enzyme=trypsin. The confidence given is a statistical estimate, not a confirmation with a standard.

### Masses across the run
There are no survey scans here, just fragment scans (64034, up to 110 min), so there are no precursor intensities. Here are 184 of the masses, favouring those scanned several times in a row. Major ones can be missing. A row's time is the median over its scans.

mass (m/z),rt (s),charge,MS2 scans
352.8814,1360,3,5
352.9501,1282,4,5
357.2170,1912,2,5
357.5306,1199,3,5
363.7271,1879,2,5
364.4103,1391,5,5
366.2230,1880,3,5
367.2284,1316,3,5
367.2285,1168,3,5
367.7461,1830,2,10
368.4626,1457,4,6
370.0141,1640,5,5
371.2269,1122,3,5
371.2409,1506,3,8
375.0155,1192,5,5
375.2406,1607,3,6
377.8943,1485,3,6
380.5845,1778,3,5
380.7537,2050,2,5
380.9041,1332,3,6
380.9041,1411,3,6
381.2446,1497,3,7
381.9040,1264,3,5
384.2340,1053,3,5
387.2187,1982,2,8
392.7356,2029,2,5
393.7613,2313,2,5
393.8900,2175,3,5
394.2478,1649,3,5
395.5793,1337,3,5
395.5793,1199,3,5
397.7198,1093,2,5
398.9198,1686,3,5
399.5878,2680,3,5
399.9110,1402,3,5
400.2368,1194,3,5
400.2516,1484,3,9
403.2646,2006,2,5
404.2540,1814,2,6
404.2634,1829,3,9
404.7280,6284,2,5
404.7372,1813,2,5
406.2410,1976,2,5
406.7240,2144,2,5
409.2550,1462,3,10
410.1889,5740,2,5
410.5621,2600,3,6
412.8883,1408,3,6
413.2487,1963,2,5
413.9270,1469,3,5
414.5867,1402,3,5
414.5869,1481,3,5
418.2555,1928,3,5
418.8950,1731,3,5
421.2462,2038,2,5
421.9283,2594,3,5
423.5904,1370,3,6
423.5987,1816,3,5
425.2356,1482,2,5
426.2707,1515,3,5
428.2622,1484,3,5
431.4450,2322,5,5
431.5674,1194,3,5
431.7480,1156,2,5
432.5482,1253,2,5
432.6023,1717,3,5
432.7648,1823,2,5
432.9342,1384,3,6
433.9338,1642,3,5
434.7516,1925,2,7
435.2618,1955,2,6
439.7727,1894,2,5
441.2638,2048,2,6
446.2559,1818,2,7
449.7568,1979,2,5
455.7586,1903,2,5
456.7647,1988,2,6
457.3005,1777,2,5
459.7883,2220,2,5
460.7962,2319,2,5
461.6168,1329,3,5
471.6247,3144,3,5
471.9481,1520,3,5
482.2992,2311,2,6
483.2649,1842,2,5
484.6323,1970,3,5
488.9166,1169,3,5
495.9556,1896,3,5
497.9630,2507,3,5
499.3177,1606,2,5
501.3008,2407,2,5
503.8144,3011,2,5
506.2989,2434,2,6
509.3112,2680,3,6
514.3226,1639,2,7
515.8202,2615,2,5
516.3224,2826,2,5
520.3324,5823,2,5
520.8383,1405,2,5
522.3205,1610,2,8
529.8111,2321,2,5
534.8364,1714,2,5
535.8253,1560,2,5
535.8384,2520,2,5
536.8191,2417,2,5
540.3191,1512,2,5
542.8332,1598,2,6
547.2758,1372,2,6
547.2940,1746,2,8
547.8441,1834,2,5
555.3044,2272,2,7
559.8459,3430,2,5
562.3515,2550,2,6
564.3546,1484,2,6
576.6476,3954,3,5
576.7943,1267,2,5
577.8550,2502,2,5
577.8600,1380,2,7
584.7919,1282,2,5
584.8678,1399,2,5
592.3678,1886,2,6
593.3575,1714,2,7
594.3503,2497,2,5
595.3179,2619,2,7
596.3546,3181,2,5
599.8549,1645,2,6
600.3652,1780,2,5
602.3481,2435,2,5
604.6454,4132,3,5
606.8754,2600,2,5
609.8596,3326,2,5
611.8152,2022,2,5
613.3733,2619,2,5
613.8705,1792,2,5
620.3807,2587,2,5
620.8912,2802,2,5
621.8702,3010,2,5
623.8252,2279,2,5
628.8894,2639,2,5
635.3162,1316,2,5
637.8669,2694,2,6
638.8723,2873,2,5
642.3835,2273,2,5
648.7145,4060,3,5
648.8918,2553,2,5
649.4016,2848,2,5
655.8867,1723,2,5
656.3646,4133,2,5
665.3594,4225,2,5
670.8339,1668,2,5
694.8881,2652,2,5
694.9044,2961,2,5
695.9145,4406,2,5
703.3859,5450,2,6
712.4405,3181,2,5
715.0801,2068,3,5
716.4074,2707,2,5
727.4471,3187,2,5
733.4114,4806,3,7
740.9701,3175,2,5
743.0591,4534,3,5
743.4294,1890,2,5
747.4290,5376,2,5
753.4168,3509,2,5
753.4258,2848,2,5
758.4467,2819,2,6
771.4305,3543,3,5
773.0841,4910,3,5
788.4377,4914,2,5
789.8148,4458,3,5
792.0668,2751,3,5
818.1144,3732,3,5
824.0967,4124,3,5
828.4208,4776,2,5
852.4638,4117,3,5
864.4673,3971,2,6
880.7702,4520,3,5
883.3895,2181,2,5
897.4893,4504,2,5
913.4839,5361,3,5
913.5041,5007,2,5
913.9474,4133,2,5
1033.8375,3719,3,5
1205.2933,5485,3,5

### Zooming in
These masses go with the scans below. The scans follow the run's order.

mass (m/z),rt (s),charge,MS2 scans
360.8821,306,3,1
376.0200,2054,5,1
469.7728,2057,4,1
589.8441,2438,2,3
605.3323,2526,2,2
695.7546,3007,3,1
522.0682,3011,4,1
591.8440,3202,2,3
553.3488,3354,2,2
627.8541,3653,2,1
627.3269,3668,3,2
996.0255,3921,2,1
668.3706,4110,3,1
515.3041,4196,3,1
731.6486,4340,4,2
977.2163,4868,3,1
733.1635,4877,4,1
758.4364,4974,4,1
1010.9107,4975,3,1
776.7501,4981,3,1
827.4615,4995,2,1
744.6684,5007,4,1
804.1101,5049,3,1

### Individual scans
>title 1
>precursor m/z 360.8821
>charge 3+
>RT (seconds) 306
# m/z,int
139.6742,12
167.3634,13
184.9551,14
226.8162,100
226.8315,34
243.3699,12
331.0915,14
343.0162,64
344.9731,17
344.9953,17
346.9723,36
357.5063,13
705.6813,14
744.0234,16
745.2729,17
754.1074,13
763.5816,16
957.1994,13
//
Putative peptide: not identified

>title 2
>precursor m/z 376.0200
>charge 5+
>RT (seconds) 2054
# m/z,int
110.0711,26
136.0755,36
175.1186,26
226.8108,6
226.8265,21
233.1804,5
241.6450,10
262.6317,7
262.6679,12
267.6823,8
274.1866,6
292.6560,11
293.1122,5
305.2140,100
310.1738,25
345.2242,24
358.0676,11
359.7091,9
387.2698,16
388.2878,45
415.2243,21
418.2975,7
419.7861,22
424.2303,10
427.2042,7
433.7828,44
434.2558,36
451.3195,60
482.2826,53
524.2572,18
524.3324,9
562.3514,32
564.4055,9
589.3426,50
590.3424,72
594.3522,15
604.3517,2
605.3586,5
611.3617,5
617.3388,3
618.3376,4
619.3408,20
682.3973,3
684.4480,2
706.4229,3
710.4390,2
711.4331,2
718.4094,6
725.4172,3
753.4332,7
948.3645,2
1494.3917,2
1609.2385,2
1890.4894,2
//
Putative peptide: [+304.2071]-EK[+304.2071]YEVHHGIR
Conf.: 99%
Peak labels:
y1	175.1186
y3	345.2242
y4	482.2826
y4++	241.6450
y5	619.3408
y5++	310.1738
y6	718.4094
y6++	359.7091
y7++	424.2303
b1	434.2558
b2++	433.7828
y7-H2O++	415.2243
int K[+304.2071]YE	725.4172
H immonium	110.0711
Y immonium	136.0755
whole tag	305.2140
Likely also present: [+304.2071]-AAASHLVR (3+, m/z 376.90): y2 274.1866, y3 387.2698, y4 524.3324, b4 605.3586, y5 611.3617, y6 682.3973, y7 753.4332

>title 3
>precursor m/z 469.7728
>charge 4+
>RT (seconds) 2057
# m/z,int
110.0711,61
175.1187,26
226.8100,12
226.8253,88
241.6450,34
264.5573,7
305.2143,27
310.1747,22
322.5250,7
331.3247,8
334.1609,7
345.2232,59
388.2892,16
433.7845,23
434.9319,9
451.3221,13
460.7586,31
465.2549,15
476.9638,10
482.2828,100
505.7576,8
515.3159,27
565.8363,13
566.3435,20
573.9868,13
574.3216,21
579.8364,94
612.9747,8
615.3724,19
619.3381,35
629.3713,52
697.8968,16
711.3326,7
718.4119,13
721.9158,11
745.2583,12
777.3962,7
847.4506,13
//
The same neutral mass as scan 2, in a different charge state and at about the same time. The peaks in common include that scan's b2++, y1, y3, y4, y4++, y5, y5++ and y6.
Putative peptide: [+304.2071]-EK[+304.2071]YEVHHGIR
Conf.: 99%
Peak labels:
y1	175.1187
y3	345.2232
y4	482.2828
y4++	241.6450
y5	619.3381
y5++	310.1747
y6	718.4119
y7	847.4506
y8++	505.7576
y9++	721.9158
b2++	433.7845
b3++	515.3159
b4++	579.8364
b5++	629.3713
b6++	697.8968
y4-NH3	465.2549
H immonium	110.0711
whole tag	305.2143

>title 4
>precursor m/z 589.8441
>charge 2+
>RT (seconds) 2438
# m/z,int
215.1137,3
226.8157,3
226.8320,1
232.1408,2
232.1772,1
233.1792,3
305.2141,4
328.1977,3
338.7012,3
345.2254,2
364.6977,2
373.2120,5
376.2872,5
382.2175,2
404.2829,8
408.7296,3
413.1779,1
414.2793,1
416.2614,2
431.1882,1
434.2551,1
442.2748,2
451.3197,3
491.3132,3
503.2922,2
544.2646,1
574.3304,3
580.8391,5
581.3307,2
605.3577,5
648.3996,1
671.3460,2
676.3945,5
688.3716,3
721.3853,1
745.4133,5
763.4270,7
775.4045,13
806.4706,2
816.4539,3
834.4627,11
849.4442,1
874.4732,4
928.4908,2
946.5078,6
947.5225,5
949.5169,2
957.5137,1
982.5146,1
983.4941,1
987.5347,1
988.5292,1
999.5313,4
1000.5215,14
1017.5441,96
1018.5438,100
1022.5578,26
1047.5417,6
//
Putative peptide: [+304.2071]-VSNASALGR
Conf.: 99%
Peak labels:
y2	232.1408
y3	345.2254
y4	416.2614
y5	503.2922
y6	574.3304
y7	688.3716
y8	775.4045
b1	404.2829
b2	491.3132
b3	605.3577
b4	676.3945
b5	763.4270
b6	834.4627
y2-NH3	215.1137
y3-NH3	328.1977
y7-NH3	671.3460
b5-H2O	745.4133
b6-H2O	816.4539
b8-NH3	987.5347
a1	376.2872
a4	648.3996
a6	806.4706
parent-H2O++	580.8391
parent-NH3++	581.3307
whole tag	305.2141
b8-NH3 M+1	988.5292

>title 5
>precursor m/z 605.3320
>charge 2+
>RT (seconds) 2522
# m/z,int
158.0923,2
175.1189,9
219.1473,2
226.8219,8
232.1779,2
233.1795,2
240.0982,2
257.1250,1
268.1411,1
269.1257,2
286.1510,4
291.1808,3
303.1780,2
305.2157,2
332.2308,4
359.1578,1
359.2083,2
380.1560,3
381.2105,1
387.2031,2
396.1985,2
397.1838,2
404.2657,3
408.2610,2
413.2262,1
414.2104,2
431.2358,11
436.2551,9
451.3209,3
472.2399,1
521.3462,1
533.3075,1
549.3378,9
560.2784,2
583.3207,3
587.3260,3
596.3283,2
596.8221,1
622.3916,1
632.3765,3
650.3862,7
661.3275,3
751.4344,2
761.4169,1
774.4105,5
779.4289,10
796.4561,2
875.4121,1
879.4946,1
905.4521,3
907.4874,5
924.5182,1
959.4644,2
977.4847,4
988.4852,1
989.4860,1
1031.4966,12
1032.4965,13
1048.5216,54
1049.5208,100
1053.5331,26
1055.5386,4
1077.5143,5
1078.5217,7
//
Putative peptide: [+304.2071]-MLTEQQR
Conf.: 99%
Peak labels:
y1	175.1189
y2	303.1780
y3	431.2358
y4	560.2784
y5	661.3275
y6	774.4105
b1	436.2551
b2	549.3378
b3	650.3862
b4	779.4289
b5	907.4874
y1-NH3	158.0923
y2-NH3	286.1510
y3-H2O	413.2262
y3-NH3	414.2104
b3-H2O	632.3765
b4-H2O	761.4169
a1	408.2610
a2	521.3462
a3	622.3916
a4	751.4344
a5	879.4946
parent-H2O++	596.3283
parent-NH3++	596.8221
int TEQ	359.1578
int LTEQ	472.2399
whole tag	305.2157

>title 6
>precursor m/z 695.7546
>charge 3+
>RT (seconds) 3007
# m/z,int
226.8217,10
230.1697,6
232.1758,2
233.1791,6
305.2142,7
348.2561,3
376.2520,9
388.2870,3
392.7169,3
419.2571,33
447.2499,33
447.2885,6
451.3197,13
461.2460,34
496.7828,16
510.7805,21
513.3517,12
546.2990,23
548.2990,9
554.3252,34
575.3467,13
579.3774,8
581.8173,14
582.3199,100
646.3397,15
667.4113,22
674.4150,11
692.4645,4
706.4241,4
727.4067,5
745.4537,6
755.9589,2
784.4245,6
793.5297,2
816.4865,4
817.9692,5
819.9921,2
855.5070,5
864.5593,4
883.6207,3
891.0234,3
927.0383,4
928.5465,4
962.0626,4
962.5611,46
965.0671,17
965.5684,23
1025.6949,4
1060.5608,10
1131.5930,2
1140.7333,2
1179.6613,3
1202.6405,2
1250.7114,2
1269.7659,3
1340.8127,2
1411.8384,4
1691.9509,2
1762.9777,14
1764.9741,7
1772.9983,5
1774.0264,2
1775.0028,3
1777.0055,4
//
Putative peptide: [+304.2071]-AAQVAAEDAAK[+304.2071]K[+304.2071]
Conf.: 99%
Peak labels:
y1	451.3197
y2	883.6207
y4	1025.6949
y4++	513.3517
y5	1140.7333
y6	1269.7659
y7	1340.8127
y8	1411.8384
y8++	706.4241
y9++	755.9589
y10++	819.9921
y11++	855.5070
b1	376.2520
b2	447.2885
b3	575.3467
b4	674.4150
b5	745.4537
b6	816.4865
b8	1060.5608
b9	1131.5930
b10	1202.6405
b11++	817.9692
a1	348.2561
whole tag	305.2142

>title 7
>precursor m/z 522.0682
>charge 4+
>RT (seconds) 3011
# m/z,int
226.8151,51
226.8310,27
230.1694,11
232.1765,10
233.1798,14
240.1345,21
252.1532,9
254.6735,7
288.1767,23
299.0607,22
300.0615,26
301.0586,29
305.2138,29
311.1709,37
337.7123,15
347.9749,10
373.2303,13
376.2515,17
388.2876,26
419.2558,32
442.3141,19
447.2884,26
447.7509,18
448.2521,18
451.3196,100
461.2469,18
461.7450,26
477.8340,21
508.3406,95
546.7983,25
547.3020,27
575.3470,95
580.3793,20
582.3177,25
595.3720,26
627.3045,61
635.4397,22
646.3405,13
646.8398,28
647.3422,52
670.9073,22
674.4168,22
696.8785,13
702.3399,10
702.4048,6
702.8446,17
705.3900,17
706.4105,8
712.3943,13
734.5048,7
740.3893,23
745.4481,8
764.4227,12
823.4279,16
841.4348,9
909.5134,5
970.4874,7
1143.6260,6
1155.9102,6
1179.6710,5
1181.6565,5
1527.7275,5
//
The same neutral mass as scan 6, in a different charge state and at about the same time. Shared peaks include that scan's b1, b2, b3, b4, b5 and y1.
Putative peptide: [+304.2071]-AAQVAAEDAAK[+304.2071]K[+304.2071]
Conf.: 99%
Peak labels:
y1	451.3196
y2++	442.3141
y3++	477.8340
y7++	670.9073
b1	376.2515
b2	447.2884
b3	575.3470
b4	674.4168
b5	745.4481
whole tag	305.2138

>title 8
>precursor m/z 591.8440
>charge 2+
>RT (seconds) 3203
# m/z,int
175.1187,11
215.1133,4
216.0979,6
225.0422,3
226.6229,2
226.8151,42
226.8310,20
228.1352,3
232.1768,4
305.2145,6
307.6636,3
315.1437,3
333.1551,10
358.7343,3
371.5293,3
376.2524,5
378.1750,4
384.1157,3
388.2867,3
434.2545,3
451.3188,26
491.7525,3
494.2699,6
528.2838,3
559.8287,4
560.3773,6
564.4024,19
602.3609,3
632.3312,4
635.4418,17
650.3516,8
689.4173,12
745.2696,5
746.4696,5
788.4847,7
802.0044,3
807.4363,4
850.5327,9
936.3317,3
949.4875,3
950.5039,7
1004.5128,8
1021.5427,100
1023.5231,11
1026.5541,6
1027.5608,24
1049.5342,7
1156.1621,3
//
Putative peptide: [+304.2071]-AALEVYGR
Conf.: 90%
Peak labels:
y1	175.1187
y4	494.2699
y7	807.4363
b1	376.2524
b3	560.3773
b4	689.4173
b5	788.4847
y2-NH3	215.1133
y3-NH3	378.1750
whole tag	305.2145

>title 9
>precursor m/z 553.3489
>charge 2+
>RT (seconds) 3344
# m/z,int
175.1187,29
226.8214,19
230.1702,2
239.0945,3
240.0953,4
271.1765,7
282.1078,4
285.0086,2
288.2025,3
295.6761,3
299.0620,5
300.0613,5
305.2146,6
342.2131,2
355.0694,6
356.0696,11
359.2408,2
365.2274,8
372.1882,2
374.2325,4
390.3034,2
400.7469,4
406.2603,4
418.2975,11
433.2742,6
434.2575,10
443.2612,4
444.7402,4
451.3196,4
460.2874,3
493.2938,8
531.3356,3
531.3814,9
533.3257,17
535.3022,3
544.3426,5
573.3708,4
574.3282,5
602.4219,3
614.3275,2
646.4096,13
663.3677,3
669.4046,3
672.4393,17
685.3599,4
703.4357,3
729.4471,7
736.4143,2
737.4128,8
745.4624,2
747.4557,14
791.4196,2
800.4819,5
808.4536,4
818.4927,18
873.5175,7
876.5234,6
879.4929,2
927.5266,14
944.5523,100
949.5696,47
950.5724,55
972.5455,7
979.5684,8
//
Putative peptide: [+304.2071]-EVITAIR
Conf.: 99%
Peak labels:
y1	175.1187
y2	288.2025
y3	359.2408
y4	460.2874
y5	573.3708
y6	672.4393
b1	434.2575
b2	533.3257
b3	646.4096
b4	747.4557
b5	818.4927
y2-NH3	271.1765
y3-NH3	342.2131
y4-NH3	443.2612
b4-H2O	729.4471
b5-H2O	800.4819
a1	406.2603
parent-H2O++	544.3426
whole tag	305.2146

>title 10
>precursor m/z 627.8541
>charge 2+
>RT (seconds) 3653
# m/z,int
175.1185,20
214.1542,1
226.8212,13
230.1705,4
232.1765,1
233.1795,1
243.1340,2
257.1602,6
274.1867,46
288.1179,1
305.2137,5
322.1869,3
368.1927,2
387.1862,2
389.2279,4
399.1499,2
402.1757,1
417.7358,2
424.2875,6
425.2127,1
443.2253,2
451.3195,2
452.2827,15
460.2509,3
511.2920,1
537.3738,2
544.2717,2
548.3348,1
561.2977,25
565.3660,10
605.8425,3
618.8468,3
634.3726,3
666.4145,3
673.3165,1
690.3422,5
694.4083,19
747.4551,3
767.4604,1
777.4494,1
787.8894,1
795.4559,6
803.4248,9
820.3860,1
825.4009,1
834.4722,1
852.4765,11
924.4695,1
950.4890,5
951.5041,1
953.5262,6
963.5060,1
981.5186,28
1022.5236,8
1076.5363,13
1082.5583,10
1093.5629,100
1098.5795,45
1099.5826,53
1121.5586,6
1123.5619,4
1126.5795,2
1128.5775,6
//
Putative peptide: [+304.2071]-FLETGEVR
Conf.: 99%
Peak labels:
y1	175.1185
y2	274.1867
y4	460.2509
y5	561.2977
y6	690.3422
y7	803.4248
b1	452.2827
b2	565.3660
b3	694.4083
b4	795.4559
b5	852.4765
b6	981.5186
y2-NH3	257.1602
y4-NH3	443.2253
y5-NH3	544.2717
y6-NH3	673.3165
b4-H2O	777.4494
b5-H2O	834.4722
b6-H2O	963.5060
a1	424.2875
a2	537.3738
a3	666.4145
a4	767.4604
a6	953.5262
parent-H2O++	618.8468
int LE	243.1340
int ETG	288.1179
int TGEV	387.1862
whole tag	305.2137

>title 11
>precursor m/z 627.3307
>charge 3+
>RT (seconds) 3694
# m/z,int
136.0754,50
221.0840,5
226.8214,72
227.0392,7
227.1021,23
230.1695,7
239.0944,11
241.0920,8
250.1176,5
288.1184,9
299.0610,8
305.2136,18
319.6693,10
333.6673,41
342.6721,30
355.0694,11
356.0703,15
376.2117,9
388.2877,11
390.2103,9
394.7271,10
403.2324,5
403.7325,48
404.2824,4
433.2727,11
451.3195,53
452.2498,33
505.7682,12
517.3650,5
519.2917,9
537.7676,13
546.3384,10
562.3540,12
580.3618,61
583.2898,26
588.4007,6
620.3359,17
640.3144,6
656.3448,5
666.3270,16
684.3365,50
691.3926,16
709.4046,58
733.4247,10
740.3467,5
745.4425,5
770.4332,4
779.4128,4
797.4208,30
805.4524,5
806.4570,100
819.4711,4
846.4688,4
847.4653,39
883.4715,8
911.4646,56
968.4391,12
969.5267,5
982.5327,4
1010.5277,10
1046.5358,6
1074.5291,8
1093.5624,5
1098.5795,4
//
Putative peptide: [+304.2071]-M[+15.9949]MTLNYPEEK[+304.2071]
Conf.: 98%
Peak labels:
y1	451.3195
y2	580.3618
y3	709.4046
y4	806.4570
y4++	403.7325
y5	969.5267
b1	452.2498
b2	583.2898
b3	684.3365
b4	797.4208
b5	911.4646
b6	1074.5291
y2-H2O	562.3540
y3-H2O	691.3926
y4-H2O++	394.7271
b2-CH4SO	519.2917
b3-CH4SO	620.3359
b3-H2O	666.3270
b4-CH4SO	733.4247
b4-H2O	779.4128
b5-CH4SO	847.4653
b6-CH4SO	1010.5277
a3	656.3448
a5	883.4715
a6	1046.5358
int PE	227.1021
Y immonium	136.0754
whole tag	305.2136

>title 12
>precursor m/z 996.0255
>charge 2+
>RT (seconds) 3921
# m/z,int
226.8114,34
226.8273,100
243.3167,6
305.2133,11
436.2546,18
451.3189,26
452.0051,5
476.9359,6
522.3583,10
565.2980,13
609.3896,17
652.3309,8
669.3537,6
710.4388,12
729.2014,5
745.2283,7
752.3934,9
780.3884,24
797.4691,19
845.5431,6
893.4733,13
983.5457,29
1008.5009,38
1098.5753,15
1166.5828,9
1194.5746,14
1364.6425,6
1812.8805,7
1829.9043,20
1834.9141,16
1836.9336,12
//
Putative peptide: [+304.2071]-MESQIDWSTSAK[+304.2071]
Conf.: 99%
Peak labels:
y1	451.3189
y2	522.3583
y3	609.3896
y4	710.4388
y5	797.4691
y6	983.5457
y7	1098.5753
b1	436.2546
b2	565.2980
b3	652.3309
b4	780.3884
b5	893.4733
b6	1008.5009
b7	1194.5746
b9-H2O	1364.6425
a4	752.3934
a7	1166.5828
whole tag	305.2133

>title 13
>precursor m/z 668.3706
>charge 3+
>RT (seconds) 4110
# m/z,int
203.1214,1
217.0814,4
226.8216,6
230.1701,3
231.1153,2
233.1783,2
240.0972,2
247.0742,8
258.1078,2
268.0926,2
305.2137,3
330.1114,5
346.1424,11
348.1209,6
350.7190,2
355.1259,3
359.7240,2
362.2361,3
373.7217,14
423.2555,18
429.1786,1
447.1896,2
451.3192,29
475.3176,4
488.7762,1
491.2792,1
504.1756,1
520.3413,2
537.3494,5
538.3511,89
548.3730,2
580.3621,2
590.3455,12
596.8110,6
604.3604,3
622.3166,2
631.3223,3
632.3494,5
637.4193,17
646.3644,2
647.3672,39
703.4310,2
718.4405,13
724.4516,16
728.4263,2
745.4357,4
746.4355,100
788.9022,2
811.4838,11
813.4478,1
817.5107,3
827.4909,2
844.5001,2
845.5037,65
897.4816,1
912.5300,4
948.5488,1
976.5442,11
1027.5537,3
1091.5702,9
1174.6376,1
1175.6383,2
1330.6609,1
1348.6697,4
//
Putative peptide: [+304.2071]-GLDGVVMDTSSVSK[+304.2071]
Conf.: 99%
Peak labels:
y1	451.3192
y2	538.3511
y3	637.4193
y4	724.4516
y5	811.4838
y6	912.5300
y7	1027.5537
b1	362.2361
b2	475.3176
b3	590.3455
b4	647.3672
b5	746.4355
b6	845.5037
b7	976.5442
b8	1091.5702
y2-H2O	520.3413
b5-H2O	728.4263
b6-H2O	827.4909
b11-H2O	1348.6697
a5	718.4405
a6	817.5107
a7	948.5488
int VM-CO	203.1214
int DT	217.0814
int VM	231.1153
int MD	247.0742
int MDT-H2O	330.1114
int VMD	346.1424
int MDT	348.1209
int VMDT	447.1896
whole tag	305.2137

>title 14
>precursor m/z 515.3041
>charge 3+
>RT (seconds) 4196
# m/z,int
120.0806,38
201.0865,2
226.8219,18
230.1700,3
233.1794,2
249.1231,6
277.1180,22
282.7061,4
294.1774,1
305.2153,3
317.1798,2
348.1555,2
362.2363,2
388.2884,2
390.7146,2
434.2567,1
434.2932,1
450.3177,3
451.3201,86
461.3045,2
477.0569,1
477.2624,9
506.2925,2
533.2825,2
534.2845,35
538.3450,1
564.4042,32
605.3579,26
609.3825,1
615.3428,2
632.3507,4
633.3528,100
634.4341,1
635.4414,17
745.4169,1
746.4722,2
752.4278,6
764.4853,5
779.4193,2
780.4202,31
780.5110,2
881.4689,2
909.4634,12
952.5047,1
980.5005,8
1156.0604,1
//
Putative peptide: [+304.2071]-GDGVFEAIK[+304.2071]
Conf.: 99%
Peak labels:
y1	451.3201
y2	564.4042
y2++	282.7061
y3	635.4414
y4	764.4853
b1	362.2363
b2	477.2624
b3	534.2845
b4	633.3528
b5	780.4202
b6	909.4634
b7	980.5005
y1-NH3	434.2932
y4-H2O	746.4722
b4-H2O	615.3428
a3	506.2925
a4	605.3579
a5	752.4278
a6	881.4689
a7	952.5047
int EA	201.0865
int FE-CO	249.1231
int FE	277.1180
int FEA	348.1555
F immonium	120.0806
whole tag	305.2153

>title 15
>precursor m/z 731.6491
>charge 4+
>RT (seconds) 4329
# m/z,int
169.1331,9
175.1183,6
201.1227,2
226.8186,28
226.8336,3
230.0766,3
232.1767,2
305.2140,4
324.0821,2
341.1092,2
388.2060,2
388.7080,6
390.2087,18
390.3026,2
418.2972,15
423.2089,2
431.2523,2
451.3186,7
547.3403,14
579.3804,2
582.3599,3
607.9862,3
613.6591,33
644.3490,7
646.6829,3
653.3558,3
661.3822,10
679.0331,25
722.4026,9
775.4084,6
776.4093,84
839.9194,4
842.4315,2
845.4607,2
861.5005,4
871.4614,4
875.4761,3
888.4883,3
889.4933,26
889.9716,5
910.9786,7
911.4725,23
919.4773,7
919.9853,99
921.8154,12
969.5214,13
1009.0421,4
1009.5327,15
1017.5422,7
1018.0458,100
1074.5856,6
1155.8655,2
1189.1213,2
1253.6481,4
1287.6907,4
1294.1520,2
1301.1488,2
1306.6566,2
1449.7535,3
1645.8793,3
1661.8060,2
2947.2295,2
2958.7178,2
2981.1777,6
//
Putative peptide: [+304.2071]-LENDIPVPGSVFREEK[+304.2071]DNTR
Conf.: 99%
Peak labels:
y1	175.1183
y3	390.2087
y12++	871.4614
y13++	919.9853
y13+++	613.6591
y14++	969.5214
y14+++	646.6829
y15++	1018.0458
y15+++	679.0331
y16++	1074.5856
y18++	1189.1213
y19++	1253.6481
b1	418.2972
b2	547.3403
b3	661.3822
b4	776.4093
b5	889.4933
b17+++	845.4607
y13-H2O++	910.9786
y13-NH3++	911.4725
y15-H2O++	1009.0421
y15-NH3++	1009.5327
a1	390.3026
a5	861.5005
int ND	230.0766
int PGSVFR	644.3490
whole tag	305.2140

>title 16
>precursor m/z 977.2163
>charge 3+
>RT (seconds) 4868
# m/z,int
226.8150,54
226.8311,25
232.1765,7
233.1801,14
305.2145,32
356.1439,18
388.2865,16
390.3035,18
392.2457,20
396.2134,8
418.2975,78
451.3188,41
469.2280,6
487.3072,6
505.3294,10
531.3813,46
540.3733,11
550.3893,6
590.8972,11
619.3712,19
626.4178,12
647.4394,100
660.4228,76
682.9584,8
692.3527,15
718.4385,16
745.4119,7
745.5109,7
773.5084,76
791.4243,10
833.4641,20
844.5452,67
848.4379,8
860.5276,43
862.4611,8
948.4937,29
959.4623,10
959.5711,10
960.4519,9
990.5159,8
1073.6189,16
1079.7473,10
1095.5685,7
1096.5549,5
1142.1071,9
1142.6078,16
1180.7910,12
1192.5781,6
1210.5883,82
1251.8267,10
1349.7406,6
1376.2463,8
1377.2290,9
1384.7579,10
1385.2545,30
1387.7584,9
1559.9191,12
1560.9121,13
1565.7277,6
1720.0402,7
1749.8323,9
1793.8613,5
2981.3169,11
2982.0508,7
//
Putative peptide: [+304.2071]-SINVDDFDPEELATK[+304.2071]PVK[+304.2071]
Conf.: 99%
Peak labels:
y1	451.3188
y2	550.3893
y3	647.4394
y4	1079.7473
y4++	540.3733
y5	1180.7910
y5++	590.8972
y6	1251.8267
y6++	626.4178
y7++	682.9584
y10	1720.0402
y10++	860.5276
b1	392.2457
b2	505.3294
b3	619.3712
b4	718.4385
b5	833.4641
b6	948.4937
b7	1095.5685
b8	1210.5883
b11	1565.7277
b13	1749.8323
b15++	1142.1071
b8-H2O	1192.5781
int PEE	356.1439
int PEEL	469.2280
whole tag	305.2145
b15++ M+1	1142.6078

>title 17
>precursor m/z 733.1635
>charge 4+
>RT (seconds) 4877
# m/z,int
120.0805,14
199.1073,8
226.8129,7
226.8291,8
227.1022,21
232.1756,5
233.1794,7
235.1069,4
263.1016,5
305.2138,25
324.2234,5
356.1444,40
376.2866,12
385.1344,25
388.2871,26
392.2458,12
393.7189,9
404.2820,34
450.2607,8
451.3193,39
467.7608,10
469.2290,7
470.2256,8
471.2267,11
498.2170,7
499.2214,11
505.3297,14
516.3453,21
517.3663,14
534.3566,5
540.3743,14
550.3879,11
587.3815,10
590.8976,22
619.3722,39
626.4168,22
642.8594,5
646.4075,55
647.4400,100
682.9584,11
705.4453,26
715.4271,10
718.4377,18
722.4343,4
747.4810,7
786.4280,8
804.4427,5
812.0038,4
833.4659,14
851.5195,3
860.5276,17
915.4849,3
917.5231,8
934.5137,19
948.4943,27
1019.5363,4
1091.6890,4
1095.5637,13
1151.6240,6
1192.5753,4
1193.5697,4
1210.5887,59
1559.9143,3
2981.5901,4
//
The same neutral mass as scan 16, in a different charge state and at about the same time. Shared peaks include scan 16's y1, y2, y3, y4++, y5++, y6++, y7++ and y10++.
Putative peptide: [+304.2071]-SINVDDFDPEELATK[+304.2071]PVK[+304.2071]
Conf.: 99%
Peak labels:
y1	451.3193
y2	550.3879
y3	647.4400
y3++	324.2234
y4++	540.3743
y5++	590.8976
y6++	626.4168
y7++	682.9584
y8++	747.4810
y9++	812.0038
y10++	860.5276
b1	392.2458
b2	505.3297
b3	619.3722
b4	718.4377
b5	833.4659
b6	948.4943
b7	1095.5637
b8	1210.5887
y10-H2O++	851.5195
b8-H2O	1192.5753
b8-NH3	1193.5697
int PE-CO	199.1073
int PE	227.1022
int DF-CO	235.1069
int DF	263.1016
int PEE	356.1444
int PEEL	469.2290
int TK[+304.2071]-H2O	516.3453
int TK[+304.2071]	534.3566
F immonium	120.0805
whole tag	305.2138

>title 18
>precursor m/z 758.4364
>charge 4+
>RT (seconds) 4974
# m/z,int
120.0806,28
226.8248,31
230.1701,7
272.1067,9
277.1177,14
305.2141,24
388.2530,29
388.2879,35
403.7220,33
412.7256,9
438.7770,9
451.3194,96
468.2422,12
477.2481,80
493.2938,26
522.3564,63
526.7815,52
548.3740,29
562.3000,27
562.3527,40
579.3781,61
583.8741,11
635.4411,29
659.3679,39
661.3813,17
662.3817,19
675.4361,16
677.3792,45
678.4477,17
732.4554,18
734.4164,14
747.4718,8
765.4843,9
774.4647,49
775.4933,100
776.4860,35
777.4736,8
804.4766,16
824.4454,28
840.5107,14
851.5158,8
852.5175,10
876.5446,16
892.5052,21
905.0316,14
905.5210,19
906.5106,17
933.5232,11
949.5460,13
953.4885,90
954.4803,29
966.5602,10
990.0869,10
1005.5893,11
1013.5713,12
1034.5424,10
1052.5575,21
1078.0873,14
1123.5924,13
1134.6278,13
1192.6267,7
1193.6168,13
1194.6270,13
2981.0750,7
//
Putative peptide: [+304.2071]-TSPSFEVAVEK[+304.2071]IEETPVQK[+304.2071]
Conf.: 99%
Peak labels:
y1	451.3194
y2	579.3781
y3	678.4477
y4	775.4933
y4++	388.2530
y5	876.5446
y5++	438.7770
y6	1005.5893
y7	1134.6278
y9++	840.5107
y10++	905.0316
y12++	990.0869
b2	493.2938
b4	677.3792
b5	824.4454
b6	953.4885
b7	1052.5575
b8	1123.5924
b11++	892.5052
b13++	1013.5713
b14++	1078.0873
b4-H2O	659.3679
b7-H2O	1034.5424
a3	562.3527
int FE	277.1177
int EK[+304.2071]I	675.4361
int AVEK[+304.2071]	732.4554
int EK[+304.2071]IE	804.4766
F immonium	120.0806
whole tag	305.2141
Likely also present: [+304.2071]-GELGIMGTELNSELAK[+304.2071] (3+, m/z 757.42): y2 522.3564, y3 635.4411, b4 661.3813, b5 774.4647, y5 851.5158, b9 1192.6267

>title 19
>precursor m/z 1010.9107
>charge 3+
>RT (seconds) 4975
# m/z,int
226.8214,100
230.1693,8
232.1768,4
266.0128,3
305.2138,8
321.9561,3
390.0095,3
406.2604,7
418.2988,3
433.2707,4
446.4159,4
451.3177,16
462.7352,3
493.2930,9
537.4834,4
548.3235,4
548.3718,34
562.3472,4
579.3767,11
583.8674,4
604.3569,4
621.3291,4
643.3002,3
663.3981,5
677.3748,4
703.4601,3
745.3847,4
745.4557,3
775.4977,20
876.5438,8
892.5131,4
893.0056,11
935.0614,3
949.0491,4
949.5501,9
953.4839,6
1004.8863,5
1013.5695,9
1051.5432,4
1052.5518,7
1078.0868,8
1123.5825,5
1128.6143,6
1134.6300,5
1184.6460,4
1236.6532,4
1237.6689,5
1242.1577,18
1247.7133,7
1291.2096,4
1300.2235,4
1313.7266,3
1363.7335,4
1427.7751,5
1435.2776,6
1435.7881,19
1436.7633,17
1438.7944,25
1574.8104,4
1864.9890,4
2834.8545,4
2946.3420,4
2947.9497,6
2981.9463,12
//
Same neutral mass as scan 18, in a different charge state and at about the same time. Shared peaks include that scan's b11++, b13++, b14++, y1, y2, y4, y5 and y7.
Putative peptide: [+304.2071]-TSPSFEVAVEK[+304.2071]IEETPVQK[+304.2071]
Conf.: 99%
Peak labels:
y1	451.3177
y2	579.3767
y4	775.4977
y5	876.5438
y7	1134.6300
y8	1247.7133
b1	406.2604
b2	493.2930
b4	677.3748
b6	953.4839
b7	1052.5518
b8	1123.5825
b11++	892.5131
b12++	949.0491
b13++	1013.5695
b14++	1078.0868
b15++	1128.6143
a3	562.3472
whole tag	305.2138
b12++ M+1	949.5501

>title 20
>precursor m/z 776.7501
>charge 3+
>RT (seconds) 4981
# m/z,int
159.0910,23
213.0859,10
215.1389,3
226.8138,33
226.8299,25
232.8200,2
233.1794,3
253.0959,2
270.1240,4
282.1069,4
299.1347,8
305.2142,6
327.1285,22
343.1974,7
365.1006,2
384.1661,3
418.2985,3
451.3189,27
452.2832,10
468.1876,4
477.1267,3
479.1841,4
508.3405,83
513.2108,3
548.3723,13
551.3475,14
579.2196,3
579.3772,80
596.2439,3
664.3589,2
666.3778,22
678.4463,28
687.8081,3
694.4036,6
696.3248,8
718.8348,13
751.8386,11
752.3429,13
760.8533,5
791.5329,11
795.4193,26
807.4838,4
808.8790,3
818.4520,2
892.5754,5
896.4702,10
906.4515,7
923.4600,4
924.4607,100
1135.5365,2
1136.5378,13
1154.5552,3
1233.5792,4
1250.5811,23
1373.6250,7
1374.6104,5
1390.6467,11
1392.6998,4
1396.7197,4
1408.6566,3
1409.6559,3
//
Putative peptide: [+304.2071]-FVDEEPDNWTLVAGK[+304.2071]
Conf.: 99%
Peak labels:
y1	451.3189
y2	508.3405
y3	579.3772
y4	678.4463
y5	791.5329
y6	892.5754
b1	452.2832
b2	551.3475
b3	666.3778
b4	795.4193
b5	924.4607
b7	1136.5378
b8	1250.5811
b5-H2O	906.4515
a5	896.4702
int PD	213.0859
int TL	215.1389
int PDN	327.1285
int PDNW	513.2108
W immonium	159.0910
whole tag	305.2142

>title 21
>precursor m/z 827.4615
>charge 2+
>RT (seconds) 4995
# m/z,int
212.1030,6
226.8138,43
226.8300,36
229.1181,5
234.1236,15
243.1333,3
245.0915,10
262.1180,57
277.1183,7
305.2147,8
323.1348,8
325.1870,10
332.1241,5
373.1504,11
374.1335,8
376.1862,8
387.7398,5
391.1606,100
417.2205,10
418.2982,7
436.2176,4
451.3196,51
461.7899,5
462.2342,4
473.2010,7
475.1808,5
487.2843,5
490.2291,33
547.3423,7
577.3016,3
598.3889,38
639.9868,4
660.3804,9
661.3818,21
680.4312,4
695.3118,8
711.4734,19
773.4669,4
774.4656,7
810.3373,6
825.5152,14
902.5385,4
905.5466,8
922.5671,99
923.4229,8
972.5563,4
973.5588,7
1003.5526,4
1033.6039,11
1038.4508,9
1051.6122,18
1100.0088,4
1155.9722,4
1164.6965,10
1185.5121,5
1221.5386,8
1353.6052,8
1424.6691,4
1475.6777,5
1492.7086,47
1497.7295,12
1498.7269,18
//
Putative peptide: NFEVIEPNLFK[+304.2071]
Conf.: 99%
Peak labels:
y1	451.3196
y2	598.3889
y3	711.4734
y4	825.5152
y5	922.5671
y5++	461.7899
y6	1051.6122
y7	1164.6965
b2	262.1180
b3	391.1606
b4	490.2291
y5-NH3	905.5466
y6-H2O	1033.6039
b2-NH3	245.0915
b3-H2O	373.1504
b3-NH3	374.1335
b4-NH3	473.2010
a2	234.1236
a4	462.2342
int PN	212.1030
int EV	229.1181
int IE	243.1333
int FE	277.1183
int PNL	325.1870
int FEV	376.1862
whole tag	305.2147

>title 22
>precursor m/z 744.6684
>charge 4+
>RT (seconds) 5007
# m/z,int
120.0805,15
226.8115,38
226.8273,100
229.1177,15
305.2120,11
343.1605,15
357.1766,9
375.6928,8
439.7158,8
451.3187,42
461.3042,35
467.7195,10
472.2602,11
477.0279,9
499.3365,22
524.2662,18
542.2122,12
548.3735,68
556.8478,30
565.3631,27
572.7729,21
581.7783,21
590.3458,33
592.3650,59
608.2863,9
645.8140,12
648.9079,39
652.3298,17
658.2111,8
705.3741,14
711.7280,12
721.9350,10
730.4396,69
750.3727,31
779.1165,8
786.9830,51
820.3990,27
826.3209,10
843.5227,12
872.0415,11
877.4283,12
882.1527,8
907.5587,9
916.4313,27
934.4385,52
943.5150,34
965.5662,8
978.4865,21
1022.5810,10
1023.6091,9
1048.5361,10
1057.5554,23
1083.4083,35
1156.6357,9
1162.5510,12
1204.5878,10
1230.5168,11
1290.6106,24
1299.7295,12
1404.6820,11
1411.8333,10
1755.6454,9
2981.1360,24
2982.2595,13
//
Putative peptide: [+304.2071]-GVEN[+0.9840]DGGLDAGLIYLADK[+304.2071]NK[+304.2071]
Conf.: 99%
Peak labels:
y1	451.3187
y2	565.3631
y3++	499.3365
y4++	556.8478
y5++	592.3650
y6++	648.9079
y7++	730.4396
y8++	786.9830
y9++	843.5227
y10++	872.0415
y11++	907.5587
b2	461.3042
b3	590.3458
b4	705.3741
b5	820.3990
b6	877.4283
b7	934.4385
b9	1162.5510
b11	1290.6106
y7-NH3++	721.9350
b7-H2O	916.4313
int VE	229.1177
int DGGL	343.1605
int GLDA	357.1766
whole tag	305.2120

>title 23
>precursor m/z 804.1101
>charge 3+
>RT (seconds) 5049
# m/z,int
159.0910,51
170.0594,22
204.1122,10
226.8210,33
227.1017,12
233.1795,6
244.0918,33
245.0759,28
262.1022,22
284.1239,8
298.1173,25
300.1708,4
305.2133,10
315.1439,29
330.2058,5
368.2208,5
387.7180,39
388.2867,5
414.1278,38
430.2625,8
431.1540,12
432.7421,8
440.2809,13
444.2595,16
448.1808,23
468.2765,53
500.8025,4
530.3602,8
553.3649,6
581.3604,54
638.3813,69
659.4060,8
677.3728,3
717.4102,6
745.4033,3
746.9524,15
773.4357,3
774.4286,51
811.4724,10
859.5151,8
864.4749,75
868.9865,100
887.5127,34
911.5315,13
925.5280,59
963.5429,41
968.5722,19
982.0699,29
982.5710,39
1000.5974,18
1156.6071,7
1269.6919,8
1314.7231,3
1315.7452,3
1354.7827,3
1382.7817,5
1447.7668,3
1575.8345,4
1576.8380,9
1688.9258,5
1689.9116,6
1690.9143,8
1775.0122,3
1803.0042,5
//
Putative peptide: [+304.2071]-YIGPEVPK[+304.2071]EDLIWQD
Conf.: 98%
Peak labels:
y2	262.1022
y3	448.1808
y9	1447.7668
b1	468.2765
b2	581.3604
b3	638.3813
b5	864.4749
b6	963.5429
b8++	746.9524
b9++	811.4724
b10++	868.9865
b11++	925.5280
b12++	982.0699
y2-H2O	244.0918
y2-NH3	245.0759
y3-NH3	431.1540
a1	440.2809
a2	553.3649
int PE	227.1017
int GPE	284.1239
int IW	300.1708
int WQ	315.1439
int PK[+304.2071]	530.3602
int PK[+304.2071]E	659.4060
int K[+304.2071]ED	677.3728
int PK[+304.2071]ED	774.4286
int PK[+304.2071]EDL	887.5127
int PK[+304.2071]EDLI	1000.5974
W immonium	159.0910
whole tag	305.2133
b12++ M+1	982.5710

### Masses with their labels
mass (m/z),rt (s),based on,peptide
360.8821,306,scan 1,unlabelled
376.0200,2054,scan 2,[+304.2071]-EK[+304.2071]YEVHHGIR
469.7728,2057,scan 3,[+304.2071]-EK[+304.2071]YEVHHGIR
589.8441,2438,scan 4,[+304.2071]-VSNASALGR
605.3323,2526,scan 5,[+304.2071]-MLTEQQR
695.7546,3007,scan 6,[+304.2071]-AAQVAAEDAAK[+304.2071]K[+304.2071]
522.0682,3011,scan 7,[+304.2071]-AAQVAAEDAAK[+304.2071]K[+304.2071]
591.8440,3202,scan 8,[+304.2071]-AALEVYGR
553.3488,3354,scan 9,[+304.2071]-EVITAIR
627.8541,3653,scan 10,[+304.2071]-FLETGEVR
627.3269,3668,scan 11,[+304.2071]-M[+15.9949]MTLNYPEEK[+304.2071]
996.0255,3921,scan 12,[+304.2071]-MESQIDWSTSAK[+304.2071]
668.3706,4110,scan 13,[+304.2071]-GLDGVVMDTSSVSK[+304.2071]
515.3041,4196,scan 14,[+304.2071]-GDGVFEAIK[+304.2071]
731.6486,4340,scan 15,[+304.2071]-LENDIPVPGSVFREEK[+304.2071]DNTR
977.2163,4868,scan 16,[+304.2071]-SINVDDFDPEELATK[+304.2071]PVK[+304.2071]
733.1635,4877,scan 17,[+304.2071]-SINVDDFDPEELATK[+304.2071]PVK[+304.2071]
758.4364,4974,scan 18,[+304.2071]-TSPSFEVAVEK[+304.2071]IEETPVQK[+304.2071]
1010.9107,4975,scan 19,[+304.2071]-TSPSFEVAVEK[+304.2071]IEETPVQK[+304.2071]
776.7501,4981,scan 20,[+304.2071]-FVDEEPDNWTLVAGK[+304.2071]
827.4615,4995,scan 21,NFEVIEPNLFK[+304.2071]
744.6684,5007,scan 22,[+304.2071]-GVEN[+0.9840]DGGLDAGLIYLADK[+304.2071]NK[+304.2071]
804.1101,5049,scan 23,[+304.2071]-YIGPEVPK[+304.2071]EDLIWQD